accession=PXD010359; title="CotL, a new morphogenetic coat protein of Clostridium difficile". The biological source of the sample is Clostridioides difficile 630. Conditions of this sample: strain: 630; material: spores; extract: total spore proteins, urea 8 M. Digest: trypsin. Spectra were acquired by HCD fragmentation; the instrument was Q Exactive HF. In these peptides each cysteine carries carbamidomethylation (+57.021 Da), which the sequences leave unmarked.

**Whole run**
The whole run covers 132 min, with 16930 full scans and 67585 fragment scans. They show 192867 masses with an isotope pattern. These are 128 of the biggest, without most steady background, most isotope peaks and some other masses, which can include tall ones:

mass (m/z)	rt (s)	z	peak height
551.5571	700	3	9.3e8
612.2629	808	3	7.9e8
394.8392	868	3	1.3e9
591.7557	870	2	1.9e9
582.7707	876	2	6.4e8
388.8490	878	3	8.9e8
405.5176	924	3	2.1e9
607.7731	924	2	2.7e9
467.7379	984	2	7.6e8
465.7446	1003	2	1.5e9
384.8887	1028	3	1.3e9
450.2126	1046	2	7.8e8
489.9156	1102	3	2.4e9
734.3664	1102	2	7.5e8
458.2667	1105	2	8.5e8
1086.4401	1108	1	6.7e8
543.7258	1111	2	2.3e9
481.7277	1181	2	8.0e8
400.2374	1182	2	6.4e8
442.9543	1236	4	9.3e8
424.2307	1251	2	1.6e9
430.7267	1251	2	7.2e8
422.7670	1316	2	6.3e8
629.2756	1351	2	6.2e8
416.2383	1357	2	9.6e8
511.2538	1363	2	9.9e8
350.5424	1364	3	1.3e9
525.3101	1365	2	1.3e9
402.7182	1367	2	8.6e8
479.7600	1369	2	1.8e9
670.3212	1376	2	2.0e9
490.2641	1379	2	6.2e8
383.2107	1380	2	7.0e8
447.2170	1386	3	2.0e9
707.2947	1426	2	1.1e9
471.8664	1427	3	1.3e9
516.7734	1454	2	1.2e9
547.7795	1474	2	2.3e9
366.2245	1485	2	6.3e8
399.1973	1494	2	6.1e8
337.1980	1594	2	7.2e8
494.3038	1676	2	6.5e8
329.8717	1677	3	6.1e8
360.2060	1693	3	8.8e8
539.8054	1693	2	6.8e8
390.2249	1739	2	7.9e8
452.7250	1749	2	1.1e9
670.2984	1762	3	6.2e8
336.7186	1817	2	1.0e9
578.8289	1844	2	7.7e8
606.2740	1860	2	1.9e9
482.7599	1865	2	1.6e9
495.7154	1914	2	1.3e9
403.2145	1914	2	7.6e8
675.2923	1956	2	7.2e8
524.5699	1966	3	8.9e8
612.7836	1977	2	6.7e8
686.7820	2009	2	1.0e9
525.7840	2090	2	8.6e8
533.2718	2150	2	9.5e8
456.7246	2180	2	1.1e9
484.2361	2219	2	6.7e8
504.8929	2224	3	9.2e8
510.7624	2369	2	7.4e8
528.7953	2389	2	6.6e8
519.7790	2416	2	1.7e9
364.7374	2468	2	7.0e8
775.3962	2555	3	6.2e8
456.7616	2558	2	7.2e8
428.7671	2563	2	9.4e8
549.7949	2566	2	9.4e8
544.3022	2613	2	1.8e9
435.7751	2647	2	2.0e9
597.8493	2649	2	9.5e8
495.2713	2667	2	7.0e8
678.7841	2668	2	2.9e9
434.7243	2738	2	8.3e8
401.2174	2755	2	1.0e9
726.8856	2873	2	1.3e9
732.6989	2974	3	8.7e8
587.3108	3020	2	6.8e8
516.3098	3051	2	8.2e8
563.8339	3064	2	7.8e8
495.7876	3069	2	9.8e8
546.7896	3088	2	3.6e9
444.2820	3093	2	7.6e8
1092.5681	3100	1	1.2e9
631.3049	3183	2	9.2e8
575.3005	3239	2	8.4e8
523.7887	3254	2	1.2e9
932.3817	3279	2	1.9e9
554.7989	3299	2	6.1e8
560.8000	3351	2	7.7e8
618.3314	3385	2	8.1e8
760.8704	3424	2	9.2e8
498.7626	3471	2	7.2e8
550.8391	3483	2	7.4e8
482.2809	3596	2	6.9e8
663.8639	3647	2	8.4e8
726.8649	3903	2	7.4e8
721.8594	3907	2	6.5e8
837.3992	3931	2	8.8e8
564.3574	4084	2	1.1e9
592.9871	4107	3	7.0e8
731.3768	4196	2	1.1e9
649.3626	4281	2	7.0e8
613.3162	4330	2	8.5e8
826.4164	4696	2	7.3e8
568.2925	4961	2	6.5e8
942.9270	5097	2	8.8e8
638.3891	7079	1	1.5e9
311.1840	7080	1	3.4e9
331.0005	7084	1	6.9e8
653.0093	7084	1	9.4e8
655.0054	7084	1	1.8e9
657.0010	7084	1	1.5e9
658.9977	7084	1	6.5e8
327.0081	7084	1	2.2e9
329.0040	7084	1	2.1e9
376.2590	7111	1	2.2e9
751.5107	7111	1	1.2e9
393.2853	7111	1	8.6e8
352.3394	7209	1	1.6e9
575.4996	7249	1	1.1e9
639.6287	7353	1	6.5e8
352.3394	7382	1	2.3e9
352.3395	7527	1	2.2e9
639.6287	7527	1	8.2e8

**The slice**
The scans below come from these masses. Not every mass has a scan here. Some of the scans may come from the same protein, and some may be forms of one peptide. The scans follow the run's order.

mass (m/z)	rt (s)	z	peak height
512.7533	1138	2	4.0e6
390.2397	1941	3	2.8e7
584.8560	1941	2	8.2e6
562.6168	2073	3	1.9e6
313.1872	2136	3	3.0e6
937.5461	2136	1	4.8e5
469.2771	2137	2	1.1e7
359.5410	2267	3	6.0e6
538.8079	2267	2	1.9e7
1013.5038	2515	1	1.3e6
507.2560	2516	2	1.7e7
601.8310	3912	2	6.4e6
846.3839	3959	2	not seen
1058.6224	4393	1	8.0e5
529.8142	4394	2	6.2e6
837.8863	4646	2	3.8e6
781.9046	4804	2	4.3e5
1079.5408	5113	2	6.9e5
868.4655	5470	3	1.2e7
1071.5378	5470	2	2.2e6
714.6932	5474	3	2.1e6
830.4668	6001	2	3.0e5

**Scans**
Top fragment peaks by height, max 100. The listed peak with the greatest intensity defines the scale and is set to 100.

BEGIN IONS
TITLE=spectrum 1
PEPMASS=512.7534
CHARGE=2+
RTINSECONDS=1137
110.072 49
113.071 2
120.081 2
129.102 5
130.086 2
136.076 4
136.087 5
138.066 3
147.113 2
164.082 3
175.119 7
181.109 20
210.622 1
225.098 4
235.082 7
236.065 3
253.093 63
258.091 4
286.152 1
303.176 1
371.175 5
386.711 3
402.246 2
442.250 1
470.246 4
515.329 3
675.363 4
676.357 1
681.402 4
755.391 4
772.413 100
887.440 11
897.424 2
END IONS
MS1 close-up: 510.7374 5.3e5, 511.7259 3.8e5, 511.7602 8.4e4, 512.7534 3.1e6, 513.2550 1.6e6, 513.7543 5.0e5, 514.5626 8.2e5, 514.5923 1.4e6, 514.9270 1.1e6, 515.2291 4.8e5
Best candidate: HDPCIVQR
How sure: 99%
Source protein: Chorismate synthase (aroC, Q187E5)
Fragment matches: y1 (175.119), y2 (303.176), y3 (402.246), y4 (515.329), y5 (675.363), y6 (772.413), y6^2 (386.711), y7 (887.440), b2 (253.093), y2-NH3 (286.152), y6-NH3 (755.391), b2-H2O (235.082), a2 (225.098), PC internal (258.091), PCI internal (371.175), PCIV internal (470.246), imm(H) (110.072)

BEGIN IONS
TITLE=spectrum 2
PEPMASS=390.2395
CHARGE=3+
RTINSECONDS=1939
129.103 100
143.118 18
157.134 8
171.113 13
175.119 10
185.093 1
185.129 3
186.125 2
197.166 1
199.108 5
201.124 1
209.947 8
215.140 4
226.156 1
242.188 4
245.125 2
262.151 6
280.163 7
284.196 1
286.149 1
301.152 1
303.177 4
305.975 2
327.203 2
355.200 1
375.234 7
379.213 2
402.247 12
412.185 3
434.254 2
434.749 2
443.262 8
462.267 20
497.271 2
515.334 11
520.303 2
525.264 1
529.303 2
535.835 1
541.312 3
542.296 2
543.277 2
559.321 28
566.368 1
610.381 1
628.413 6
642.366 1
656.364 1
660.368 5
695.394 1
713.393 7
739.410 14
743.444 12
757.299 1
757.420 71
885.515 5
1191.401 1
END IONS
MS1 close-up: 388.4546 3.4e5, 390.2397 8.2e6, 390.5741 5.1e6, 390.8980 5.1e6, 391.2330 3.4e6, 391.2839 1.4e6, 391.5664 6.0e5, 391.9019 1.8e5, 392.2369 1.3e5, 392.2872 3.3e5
Best candidate: VAIKPTPSISR
How sure: 99%
Source protein: Chorismate synthase (aroC, Q187E5)
Fragment matches: y1 (175.119), y2 (262.151), y3 (375.234), y4 (462.267), y5 (559.321), y5^2 (280.163), y6 (660.368), y7 (757.420), y7^2 (379.213), y8 (885.515), y8^2 (443.262), b2 (171.113), b3 (284.196), y2-NH3 (245.125), y5-H2O (541.312), y5-NH3 (542.296), y7-H2O (739.410), y8-H2O^2 (434.254), y8-NH3^2 (434.749), a2 (143.118), AI-CO internal (157.134), PS internal (185.093), AI internal (185.129), PT internal (199.108), SI internal (201.124), KP internal (226.156), IK internal (242.188), KPT internal (327.203)
Probable second peptide in the scan: IEGKDIIVQR [z=3] - y2 (303.177), y3 (402.247), y4 (515.334), b5 (543.277), y5 (628.413), b6 (656.364), y6 (743.444)

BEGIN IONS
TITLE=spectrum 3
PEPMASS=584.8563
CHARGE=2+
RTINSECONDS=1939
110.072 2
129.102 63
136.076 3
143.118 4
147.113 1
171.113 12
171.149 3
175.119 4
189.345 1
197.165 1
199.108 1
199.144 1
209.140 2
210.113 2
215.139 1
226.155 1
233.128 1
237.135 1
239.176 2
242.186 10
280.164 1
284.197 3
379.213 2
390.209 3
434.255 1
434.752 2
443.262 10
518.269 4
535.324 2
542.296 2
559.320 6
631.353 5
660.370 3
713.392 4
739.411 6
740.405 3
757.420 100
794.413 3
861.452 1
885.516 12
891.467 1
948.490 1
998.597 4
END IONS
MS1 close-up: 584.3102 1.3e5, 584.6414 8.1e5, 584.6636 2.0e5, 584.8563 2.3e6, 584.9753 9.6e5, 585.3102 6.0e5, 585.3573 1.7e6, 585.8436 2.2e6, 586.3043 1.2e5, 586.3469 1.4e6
The same neutral mass as scan 2, in a different charge state and at about the same time. Shared peaks include scan 2's y1, y5, y5^2, y6, y7, y7^2, y8 and y8^2.
Best candidate: VAIKPTPSISR
How sure: 99%
Source protein: Chorismate synthase (aroC, Q187E5)
Fragment matches: y1 (175.119), y5 (559.320), y5^2 (280.164), y6 (660.370), y7 (757.420), y7^2 (379.213), y8 (885.516), y8^2 (443.262), y9 (998.597), y10^2 (535.324), b2 (171.113), b3 (284.197), y5-NH3 (542.296), y7-H2O (739.411), y8-H2O^2 (434.255), y8-NH3^2 (434.752), a2 (143.118), PT internal (199.108), KP internal (226.155), IK internal (242.186)

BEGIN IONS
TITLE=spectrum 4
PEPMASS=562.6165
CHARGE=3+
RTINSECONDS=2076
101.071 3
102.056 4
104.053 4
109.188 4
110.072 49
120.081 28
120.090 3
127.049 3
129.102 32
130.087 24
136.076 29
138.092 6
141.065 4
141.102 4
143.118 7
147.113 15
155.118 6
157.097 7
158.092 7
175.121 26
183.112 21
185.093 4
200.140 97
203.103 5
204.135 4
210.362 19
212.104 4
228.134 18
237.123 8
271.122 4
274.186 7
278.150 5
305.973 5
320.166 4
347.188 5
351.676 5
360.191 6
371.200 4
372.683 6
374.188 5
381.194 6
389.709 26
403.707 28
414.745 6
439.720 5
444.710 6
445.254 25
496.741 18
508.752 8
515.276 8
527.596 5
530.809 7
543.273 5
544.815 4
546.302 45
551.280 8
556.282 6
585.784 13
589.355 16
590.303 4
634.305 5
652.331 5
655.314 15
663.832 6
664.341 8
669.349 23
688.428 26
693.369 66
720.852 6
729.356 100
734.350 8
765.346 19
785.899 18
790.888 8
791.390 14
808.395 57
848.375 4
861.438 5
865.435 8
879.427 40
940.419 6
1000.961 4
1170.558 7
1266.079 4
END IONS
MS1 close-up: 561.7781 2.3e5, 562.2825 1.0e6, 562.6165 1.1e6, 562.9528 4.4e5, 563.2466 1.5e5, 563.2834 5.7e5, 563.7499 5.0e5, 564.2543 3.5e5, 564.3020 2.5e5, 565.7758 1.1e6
Best candidate: NLMRPGHADFTGNVR via the M+1 peak
How sure: 99%
Source protein: Chorismate synthase (aroC, Q187E5)
Fragment matches: y1 (175.121), y2 (274.186), y4 (445.254), y5 (546.302), y6 (693.369), y6^2 (347.188), y7 (808.395), y8 (879.427), y9^2 (508.752), y11 (1170.558), y11^2 (585.784), y12^2 (663.832), y13^2 (729.356), y14^2 (785.899), b2 (228.134), b4 (515.276), b6 (669.349), b7^2 (403.707), b9^2 (496.741), y1-NH3 (158.092), y3-NH3 (371.200), y8-H2O (861.438), y12-NH3^2 (655.314), y13-NH3^2 (720.852), b6-NH3 (652.331), a2 (200.140), precursor-H2O^3 (556.282), imm(M) (104.053), imm(H) (110.072), imm(F) (120.081)

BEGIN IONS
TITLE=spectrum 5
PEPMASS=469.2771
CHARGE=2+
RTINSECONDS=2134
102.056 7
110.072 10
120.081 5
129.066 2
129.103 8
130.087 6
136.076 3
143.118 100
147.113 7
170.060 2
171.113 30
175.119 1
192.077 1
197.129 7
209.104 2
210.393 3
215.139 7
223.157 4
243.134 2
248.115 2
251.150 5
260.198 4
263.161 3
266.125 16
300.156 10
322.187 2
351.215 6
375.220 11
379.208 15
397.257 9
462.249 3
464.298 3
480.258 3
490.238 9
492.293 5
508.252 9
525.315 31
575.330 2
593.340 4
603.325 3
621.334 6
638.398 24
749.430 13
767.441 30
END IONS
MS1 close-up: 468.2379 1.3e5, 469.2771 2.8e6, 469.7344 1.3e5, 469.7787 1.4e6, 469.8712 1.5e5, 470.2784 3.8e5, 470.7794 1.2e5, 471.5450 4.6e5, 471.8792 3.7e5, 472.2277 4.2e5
Best candidate: GIEIGAHIK
How sure: 99%
Source protein: Chorismate synthase (aroC, Q187E5)
Fragment matches: y1 (147.113), y2 (260.198), y3 (397.257), y5 (525.315), y5^2 (263.161), y6 (638.398), y7 (767.441), b2 (171.113), b3 (300.156), y1-H2O (129.103), y1-NH3 (130.087), y7-H2O (749.430), y7-H2O^2 (375.220), a2 (143.118), GA internal (129.066), AH internal (209.104), IE-CO internal (215.139), HI-CO internal (223.157), IE internal (243.134), HI internal (251.150), GAH internal (266.125), AHI internal (322.187), IGAH internal (379.208), imm(E) (102.056), imm(H) (110.072)

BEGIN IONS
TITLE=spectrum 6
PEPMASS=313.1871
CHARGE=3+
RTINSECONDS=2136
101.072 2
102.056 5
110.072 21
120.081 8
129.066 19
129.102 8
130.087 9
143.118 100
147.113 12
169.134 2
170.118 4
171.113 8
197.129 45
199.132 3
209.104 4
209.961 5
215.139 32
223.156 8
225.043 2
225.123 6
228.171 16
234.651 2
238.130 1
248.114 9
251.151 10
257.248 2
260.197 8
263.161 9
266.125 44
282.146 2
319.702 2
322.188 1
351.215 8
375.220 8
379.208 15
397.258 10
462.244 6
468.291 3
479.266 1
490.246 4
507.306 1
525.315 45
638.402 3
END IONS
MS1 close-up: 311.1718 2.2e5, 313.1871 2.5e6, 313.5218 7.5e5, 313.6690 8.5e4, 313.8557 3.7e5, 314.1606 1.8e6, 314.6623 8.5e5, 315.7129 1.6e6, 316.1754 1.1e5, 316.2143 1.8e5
The same neutral mass as scan 5, at another charge and at about the same time. The peaks in common include that scan's b2, y1, y2, y3, y5, y5^2 and y6.
Best candidate: GIEIGAHIK
How sure: 99%
Source protein: Chorismate synthase (aroC, Q187E5)
Fragment matches: y1 (147.113), y2 (260.197), y3 (397.258), y3^2 (199.132), y4 (468.291), y4^2 (234.651), y5 (525.315), y5^2 (263.161), y6 (638.402), y6^2 (319.702), b2 (171.113), y1-H2O (129.102), y1-NH3 (130.087), y7-H2O^2 (375.220), b3-H2O (282.146), a2 (143.118), GA-CO internal (101.072), GA internal (129.066), AH internal (209.104), HI-CO internal (223.156), HI internal (251.151), GAH internal (266.125), AHI internal (322.188), IGAH internal (379.208), imm(E) (102.056), imm(H) (110.072)

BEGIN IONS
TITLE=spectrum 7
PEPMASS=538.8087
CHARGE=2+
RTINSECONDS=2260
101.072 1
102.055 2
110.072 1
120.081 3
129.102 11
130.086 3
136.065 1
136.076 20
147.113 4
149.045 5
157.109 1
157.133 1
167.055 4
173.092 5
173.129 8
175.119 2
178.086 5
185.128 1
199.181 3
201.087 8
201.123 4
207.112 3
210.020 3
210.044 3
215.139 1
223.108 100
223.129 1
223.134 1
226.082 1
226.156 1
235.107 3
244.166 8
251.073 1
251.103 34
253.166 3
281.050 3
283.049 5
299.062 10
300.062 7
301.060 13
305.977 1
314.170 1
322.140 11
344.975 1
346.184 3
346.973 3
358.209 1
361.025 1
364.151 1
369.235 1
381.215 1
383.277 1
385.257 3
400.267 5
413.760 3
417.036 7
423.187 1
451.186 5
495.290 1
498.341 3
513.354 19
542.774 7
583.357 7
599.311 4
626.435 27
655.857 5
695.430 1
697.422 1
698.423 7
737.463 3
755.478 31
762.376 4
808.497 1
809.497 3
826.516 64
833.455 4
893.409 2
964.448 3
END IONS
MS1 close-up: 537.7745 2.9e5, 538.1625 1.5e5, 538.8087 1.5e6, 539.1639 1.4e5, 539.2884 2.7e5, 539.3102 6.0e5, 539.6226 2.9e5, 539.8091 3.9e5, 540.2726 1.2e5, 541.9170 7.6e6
Best candidate: SYAEILRPK
How sure: 99%
Source protein: Acyl transferase/acyl hydrolase/lysophospholipase (CD630_21670, Q185V6)
Fragment matches: y1 (147.113), y2 (244.166), y3 (400.267), y4 (513.354), y5 (626.435), y6 (755.478), y7 (826.516), y7^2 (413.760), y8^2 (495.290), b2 (251.103), b3 (322.140), b4 (451.186), b7 (833.455), y1-H2O (129.102), y1-NH3 (130.086), y2-H2O (226.156), y6-H2O (737.463), y6-H2O^2 (369.235), y7-H2O (808.497), y7-NH3 (809.497), a2 (223.108), a4 (423.187), AE-CO internal (173.092), AE internal (201.087), YA-CO internal (207.112), YA internal (235.107), AEI internal (314.170), YAE internal (364.151), ILR internal (383.277), imm(E) (102.055), imm(Y) (136.076)

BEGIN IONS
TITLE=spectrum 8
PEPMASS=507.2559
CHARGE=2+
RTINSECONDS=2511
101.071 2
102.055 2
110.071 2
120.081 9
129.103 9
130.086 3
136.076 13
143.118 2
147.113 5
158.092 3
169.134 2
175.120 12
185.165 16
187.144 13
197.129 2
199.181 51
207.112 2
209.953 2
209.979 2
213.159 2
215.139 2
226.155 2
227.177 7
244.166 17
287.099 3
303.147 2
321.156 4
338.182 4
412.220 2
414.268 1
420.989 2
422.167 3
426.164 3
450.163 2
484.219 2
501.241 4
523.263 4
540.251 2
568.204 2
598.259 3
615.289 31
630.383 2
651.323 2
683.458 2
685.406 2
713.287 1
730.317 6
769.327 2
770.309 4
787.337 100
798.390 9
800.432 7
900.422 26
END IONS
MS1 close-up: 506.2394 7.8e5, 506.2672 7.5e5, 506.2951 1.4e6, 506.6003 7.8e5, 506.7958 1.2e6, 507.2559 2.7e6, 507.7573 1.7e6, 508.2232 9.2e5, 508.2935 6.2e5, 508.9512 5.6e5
Best candidate: LLGDNYYR
How sure: 99%
Source protein: Acyl transferase/acyl hydrolase/lysophospholipase (CD630_21670, Q185V6)
Fragment matches: y1 (175.120), y2 (338.182), y3 (501.241), y4 (615.289), y5 (730.317), y6 (787.337), y7 (900.422), b2 (227.177), y1-NH3 (158.092), y2-NH3 (321.156), y3-NH3 (484.219), y4-NH3 (598.259), y5-NH3 (713.287), y6-H2O (769.327), y6-NH3 (770.309), a2 (199.181), GDN internal (287.099), GDNY internal (450.163), imm(Y) (136.076)

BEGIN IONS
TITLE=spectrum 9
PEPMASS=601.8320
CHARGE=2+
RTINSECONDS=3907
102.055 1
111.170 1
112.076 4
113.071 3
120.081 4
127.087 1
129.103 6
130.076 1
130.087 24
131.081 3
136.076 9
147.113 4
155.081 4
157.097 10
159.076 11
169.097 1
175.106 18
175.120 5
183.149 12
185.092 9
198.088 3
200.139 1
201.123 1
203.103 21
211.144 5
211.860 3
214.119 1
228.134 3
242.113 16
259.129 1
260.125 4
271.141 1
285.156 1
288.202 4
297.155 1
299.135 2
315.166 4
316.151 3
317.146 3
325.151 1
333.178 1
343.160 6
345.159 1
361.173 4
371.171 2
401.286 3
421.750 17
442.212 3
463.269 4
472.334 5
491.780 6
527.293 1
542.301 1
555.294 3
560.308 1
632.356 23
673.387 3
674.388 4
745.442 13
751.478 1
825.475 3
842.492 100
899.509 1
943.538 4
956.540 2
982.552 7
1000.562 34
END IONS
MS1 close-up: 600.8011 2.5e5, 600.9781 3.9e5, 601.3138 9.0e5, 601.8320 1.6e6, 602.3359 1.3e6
Best candidate: TTGTPLCAIIR
How sure: 99%
Source protein: Chorismate synthase (aroC, Q187E5)
Fragment matches: y1 (175.120), y2 (288.202), y3 (401.286), y5 (632.356), y6 (745.442), y7 (842.492), y7^2 (421.750), y8 (943.538), y9 (1000.562), b2 (203.103), b3 (260.125), b4 (361.173), y8-H2O^2 (463.269), y9-H2O (982.552), y9-H2O^2 (491.780), y10-H2O^2 (542.301), b2-H2O (185.092), b3-H2O (242.113), b4-H2O (343.160), a2 (175.106), a4 (333.178), TG-CO internal (131.081), TG internal (159.076), PL-CO internal (183.149), PL internal (211.144), LCA internal (345.159), PLCA internal (442.212), PLCAI internal (555.294)

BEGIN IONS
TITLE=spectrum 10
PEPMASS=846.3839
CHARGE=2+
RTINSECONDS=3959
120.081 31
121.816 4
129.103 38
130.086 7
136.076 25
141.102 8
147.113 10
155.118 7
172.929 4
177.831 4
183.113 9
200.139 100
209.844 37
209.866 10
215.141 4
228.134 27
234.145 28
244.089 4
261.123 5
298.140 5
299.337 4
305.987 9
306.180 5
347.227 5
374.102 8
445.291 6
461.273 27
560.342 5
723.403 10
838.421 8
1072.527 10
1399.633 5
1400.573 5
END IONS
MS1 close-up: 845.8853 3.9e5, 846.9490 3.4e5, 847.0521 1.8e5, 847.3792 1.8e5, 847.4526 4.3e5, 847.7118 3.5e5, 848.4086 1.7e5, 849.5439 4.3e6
Best candidate: NIEDM[Oxidation]SFDYVNISK via the M+1 peak
How sure: 99%
Source protein: Chorismate synthase (aroC, Q187E5)
Fragment matches: y1 (147.113), y2 (234.145), y3 (347.227), y4 (461.273), y5 (560.342), y6 (723.403), y7 (838.421), y9 (1072.527), b2 (228.134), y1-H2O (129.103), y1-NH3 (130.086), y12-CH4SO (1399.633), a2 (200.139), imm(F) (120.081), imm(Y) (136.076)

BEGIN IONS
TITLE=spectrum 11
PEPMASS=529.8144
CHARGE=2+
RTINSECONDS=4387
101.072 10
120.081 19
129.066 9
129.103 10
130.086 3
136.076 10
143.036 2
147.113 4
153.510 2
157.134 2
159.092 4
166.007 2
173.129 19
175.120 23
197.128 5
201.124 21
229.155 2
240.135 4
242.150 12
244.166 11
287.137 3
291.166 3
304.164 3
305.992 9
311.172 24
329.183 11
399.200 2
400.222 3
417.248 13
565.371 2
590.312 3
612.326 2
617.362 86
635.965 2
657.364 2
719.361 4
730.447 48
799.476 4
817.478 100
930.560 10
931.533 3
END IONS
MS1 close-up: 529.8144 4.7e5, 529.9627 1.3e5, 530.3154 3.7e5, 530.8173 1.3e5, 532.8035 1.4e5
Best candidate: GALSISILER
How sure: 99%
Source protein: Acyl transferase/acyl hydrolase/lysophospholipase (CD630_21670, Q185V6)
Fragment matches: y1 (175.120), y2 (304.164), y3 (417.248), y5 (617.362), y6 (730.447), y7 (817.478), y8 (930.560), b2 (129.066), b3 (242.150), b4 (329.183), y2-NH3 (287.137), y3-NH3 (400.222), y7-H2O (799.476), b4-H2O (311.172), a2 (101.072), LS-CO internal (173.129), LS internal (201.124)

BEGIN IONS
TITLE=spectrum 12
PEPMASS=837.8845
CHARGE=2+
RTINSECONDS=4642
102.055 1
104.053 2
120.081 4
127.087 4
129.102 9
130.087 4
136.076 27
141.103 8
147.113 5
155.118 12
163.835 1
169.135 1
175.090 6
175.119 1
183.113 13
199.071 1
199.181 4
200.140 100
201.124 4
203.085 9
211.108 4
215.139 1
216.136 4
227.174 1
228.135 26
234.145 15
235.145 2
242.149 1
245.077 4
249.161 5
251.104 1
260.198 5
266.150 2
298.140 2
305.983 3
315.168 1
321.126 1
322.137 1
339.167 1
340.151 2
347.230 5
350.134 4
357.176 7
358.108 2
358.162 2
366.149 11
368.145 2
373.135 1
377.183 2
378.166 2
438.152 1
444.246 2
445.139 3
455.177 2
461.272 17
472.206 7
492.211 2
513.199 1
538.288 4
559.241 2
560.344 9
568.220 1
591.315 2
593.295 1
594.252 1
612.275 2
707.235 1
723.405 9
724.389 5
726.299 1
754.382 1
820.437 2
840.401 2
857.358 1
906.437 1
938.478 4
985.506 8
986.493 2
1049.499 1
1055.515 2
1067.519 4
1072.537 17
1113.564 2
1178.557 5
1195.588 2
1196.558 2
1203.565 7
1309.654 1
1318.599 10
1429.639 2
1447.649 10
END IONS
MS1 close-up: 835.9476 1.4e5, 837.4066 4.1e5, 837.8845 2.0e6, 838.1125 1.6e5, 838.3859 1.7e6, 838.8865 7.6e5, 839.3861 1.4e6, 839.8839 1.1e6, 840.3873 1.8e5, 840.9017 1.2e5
Best candidate: NIEDMSFDYVNISK
How sure: 99%
Source protein: Chorismate synthase (aroC, Q187E5)
Fragment matches: y1 (147.113), y2 (234.145), y3 (347.230), y4 (461.272), y5 (560.344), y6 (723.405), y8 (985.506), y9 (1072.537), y10 (1203.565), y11 (1318.599), y12 (1447.649), b2 (228.135), b3 (357.176), b4 (472.206), y1-H2O (129.102), y1-NH3 (130.087), y2-H2O (216.136), y4-NH3 (444.246), y9-NH3 (1055.515), y10-H2O^2 (593.295), y12-H2O (1429.639), b2-NH3 (211.108), b3-H2O (339.167), b3-NH3 (340.151), b4-NH3 (455.177), a2 (200.140), IS-H2O internal (183.113), IS internal (201.124), ED internal (245.077), NIS internal (315.168), SFD internal (350.134), IED internal (358.162), MSF internal (366.149), YVN internal (377.183), DYV internal (378.166), DYVN internal (492.211), SFDY internal (513.199), imm(E) (102.055), imm(M) (104.053), imm(F) (120.081), imm(Y) (136.076)

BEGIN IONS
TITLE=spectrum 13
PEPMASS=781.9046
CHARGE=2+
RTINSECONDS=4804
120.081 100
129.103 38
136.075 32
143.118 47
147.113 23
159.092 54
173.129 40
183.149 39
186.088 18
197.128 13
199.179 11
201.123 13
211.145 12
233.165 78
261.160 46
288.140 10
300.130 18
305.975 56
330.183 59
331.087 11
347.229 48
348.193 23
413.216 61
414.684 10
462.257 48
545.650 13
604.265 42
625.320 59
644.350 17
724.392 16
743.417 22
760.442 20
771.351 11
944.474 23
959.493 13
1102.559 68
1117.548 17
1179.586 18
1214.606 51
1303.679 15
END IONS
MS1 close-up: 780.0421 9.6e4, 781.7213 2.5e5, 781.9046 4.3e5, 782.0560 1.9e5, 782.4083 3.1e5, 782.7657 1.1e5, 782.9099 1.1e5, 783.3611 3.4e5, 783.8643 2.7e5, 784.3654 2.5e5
Best candidate: LFSIGTGYVYN[Deamidated]SIK
How sure: 99%
Source protein: Acyl transferase/acyl hydrolase/lysophospholipase (CD630_21670, Q185V6)
Fragment matches: y1 (147.113), y3 (347.229), y4 (462.257), y5 (625.320), y6 (724.392), y8 (944.474), b2 (261.160), b3 (348.193), y1-H2O (129.103), b3-H2O (330.183), a2 (233.165), SI-CO internal (173.129), SI internal (201.123), imm(F) (120.081), imm(Y) (136.075)

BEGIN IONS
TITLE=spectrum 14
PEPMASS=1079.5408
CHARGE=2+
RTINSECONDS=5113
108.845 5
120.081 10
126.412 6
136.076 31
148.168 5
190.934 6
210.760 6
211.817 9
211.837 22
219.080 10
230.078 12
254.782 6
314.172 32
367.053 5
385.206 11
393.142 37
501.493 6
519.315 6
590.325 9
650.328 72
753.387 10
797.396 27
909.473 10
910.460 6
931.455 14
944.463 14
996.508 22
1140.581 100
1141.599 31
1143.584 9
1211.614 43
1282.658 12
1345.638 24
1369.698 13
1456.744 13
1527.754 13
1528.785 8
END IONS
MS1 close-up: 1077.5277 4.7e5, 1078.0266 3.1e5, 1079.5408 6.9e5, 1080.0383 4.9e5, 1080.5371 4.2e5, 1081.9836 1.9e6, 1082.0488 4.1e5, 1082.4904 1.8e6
Best candidate: VVDVAM[Oxidation]ASSAAPVFFPTYNR
How sure: 99%
Source protein: Acyl transferase/acyl hydrolase/lysophospholipase (CD630_21670, Q185V6)
Fragment matches: y5 (650.328), y6 (797.396), y7 (944.463), y9 (1140.581), y10 (1211.614), y11 (1282.658), y12 (1369.698), y13 (1456.744), y14 (1527.754), b3 (314.172), AM[Oxidation] internal (219.080), VDVA internal (385.206), M[Oxidation]ASS internal (393.142), imm(F) (120.081), imm(Y) (136.076)

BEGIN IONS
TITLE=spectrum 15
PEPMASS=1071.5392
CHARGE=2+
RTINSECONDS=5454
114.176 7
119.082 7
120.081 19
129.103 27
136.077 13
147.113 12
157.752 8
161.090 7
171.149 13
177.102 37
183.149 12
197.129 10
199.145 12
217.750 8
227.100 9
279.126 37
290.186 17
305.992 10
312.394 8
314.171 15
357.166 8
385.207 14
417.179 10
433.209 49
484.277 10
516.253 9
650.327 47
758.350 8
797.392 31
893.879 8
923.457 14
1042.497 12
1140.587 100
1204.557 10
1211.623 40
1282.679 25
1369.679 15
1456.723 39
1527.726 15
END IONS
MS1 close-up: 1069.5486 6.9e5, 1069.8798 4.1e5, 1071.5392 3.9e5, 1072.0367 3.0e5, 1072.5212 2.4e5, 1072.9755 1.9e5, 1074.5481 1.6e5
Against scan 14, the neutral mass is about 16.00 Da lighter. Shared peaks include scan 14's b3, y5, y6, y9, y10 and y13.
Best candidate: VVDVAMASSAAPVFFPTYNR
How sure: 98%
Source protein: Acyl transferase/acyl hydrolase/lysophospholipase (CD630_21670, Q185V6)
Fragment matches: y5 (650.327), y6 (797.392), y9 (1140.587), y10 (1211.623), y13 (1456.723), b2 (199.145), b3 (314.171), b5 (484.277), a2 (171.149), PV internal (197.129), VDVA internal (385.207), DVAM internal (417.179), imm(F) (120.081), imm(Y) (136.077)

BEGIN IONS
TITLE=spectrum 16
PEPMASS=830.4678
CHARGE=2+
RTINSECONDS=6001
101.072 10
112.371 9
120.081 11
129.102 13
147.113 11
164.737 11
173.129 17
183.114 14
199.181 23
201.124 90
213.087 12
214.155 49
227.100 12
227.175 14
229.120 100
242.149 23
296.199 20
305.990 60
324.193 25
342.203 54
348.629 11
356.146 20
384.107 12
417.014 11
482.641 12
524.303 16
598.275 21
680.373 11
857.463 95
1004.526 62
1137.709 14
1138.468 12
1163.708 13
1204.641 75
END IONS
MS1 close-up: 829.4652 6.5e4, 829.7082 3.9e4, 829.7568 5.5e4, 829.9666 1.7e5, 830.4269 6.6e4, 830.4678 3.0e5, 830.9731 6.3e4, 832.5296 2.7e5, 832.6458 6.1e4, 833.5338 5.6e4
Best candidate: EVLLSIFPEELELK via the M+1 peak
How sure: 90%
Source protein: Acyl transferase/acyl hydrolase/lysophospholipase (CD630_21670, Q185V6)
Fragment matches: y1 (147.113), y7 (857.463), y8 (1004.526), y10 (1204.641), b2 (229.120), b3 (342.203), y1-H2O (129.102), b3-H2O (324.193), b5-H2O (524.303), a2 (201.124), LL-CO internal (199.181), PE internal (227.100), LL internal (227.175), PEE internal (356.146), PEELE internal (598.275), imm(F) (120.081)

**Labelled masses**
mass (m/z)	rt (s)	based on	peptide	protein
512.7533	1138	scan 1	HDPCIVQR	aroC
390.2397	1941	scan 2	VAIKPTPSISR	aroC
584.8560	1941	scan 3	VAIKPTPSISR	aroC
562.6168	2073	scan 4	NLMRPGHADFTGNVR via the M+1 peak	aroC
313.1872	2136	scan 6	GIEIGAHIK	aroC
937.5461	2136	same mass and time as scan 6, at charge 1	GIEIGAHIK	aroC
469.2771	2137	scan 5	GIEIGAHIK	aroC
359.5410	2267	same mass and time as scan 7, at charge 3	SYAEILRPK	Acyl transferase/acyl hydrolase/lysophospholipase (Q185V6)
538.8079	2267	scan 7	SYAEILRPK	Acyl transferase/acyl hydrolase/lysophospholipase (Q185V6)
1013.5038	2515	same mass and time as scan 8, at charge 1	LLGDNYYR	Acyl transferase/acyl hydrolase/lysophospholipase (Q185V6)
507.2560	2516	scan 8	LLGDNYYR	Acyl transferase/acyl hydrolase/lysophospholipase (Q185V6)
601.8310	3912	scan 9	TTGTPLCAIIR	aroC
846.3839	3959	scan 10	NIEDM[Oxidation]SFDYVNISK via the M+1 peak	aroC
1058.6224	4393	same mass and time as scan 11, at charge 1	GALSISILER	Acyl transferase/acyl hydrolase/lysophospholipase (Q185V6)
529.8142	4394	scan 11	GALSISILER	Acyl transferase/acyl hydrolase/lysophospholipase (Q185V6)
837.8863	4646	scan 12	NIEDMSFDYVNISK	aroC
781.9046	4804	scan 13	LFSIGTGYVYN[Deamidated]SIK	Acyl transferase/acyl hydrolase/lysophospholipase (Q185V6)
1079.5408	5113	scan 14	VVDVAM[Oxidation]ASSAAPVFFPTYNR	Acyl transferase/acyl hydrolase/lysophospholipase (Q185V6)
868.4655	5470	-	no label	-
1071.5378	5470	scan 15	VVDVAMASSAAPVFFPTYNR	Acyl transferase/acyl hydrolase/lysophospholipase (Q185V6)
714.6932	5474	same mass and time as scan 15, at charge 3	VVDVAMASSAAPVFFPTYNR	Acyl transferase/acyl hydrolase/lysophospholipase (Q185V6)
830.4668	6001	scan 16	EVLLSIFPEELELK via the M+1 peak	Acyl transferase/acyl hydrolase/lysophospholipase (Q185V6)

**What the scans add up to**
- Scans 1, 2, 3, 4, 5, 6, 9, 10 and 12: 6 peptides of Chorismate synthase (aroC, Q187E5). These scans cover residues 75-85, 99-113, 149-157, 161-174, 301-311 and 332-339 of its 359 residues.
- Scans 7, 8, 11, 13, 14, 15 and 16: 6 peptides of Acyl transferase/acyl hydrolase/lysophospholipase (CD630_21670, Q185V6). These scans cover residues 24-33, 86-94, 102-115, 153-172, 203-216 and 256-263 of its 307 residues.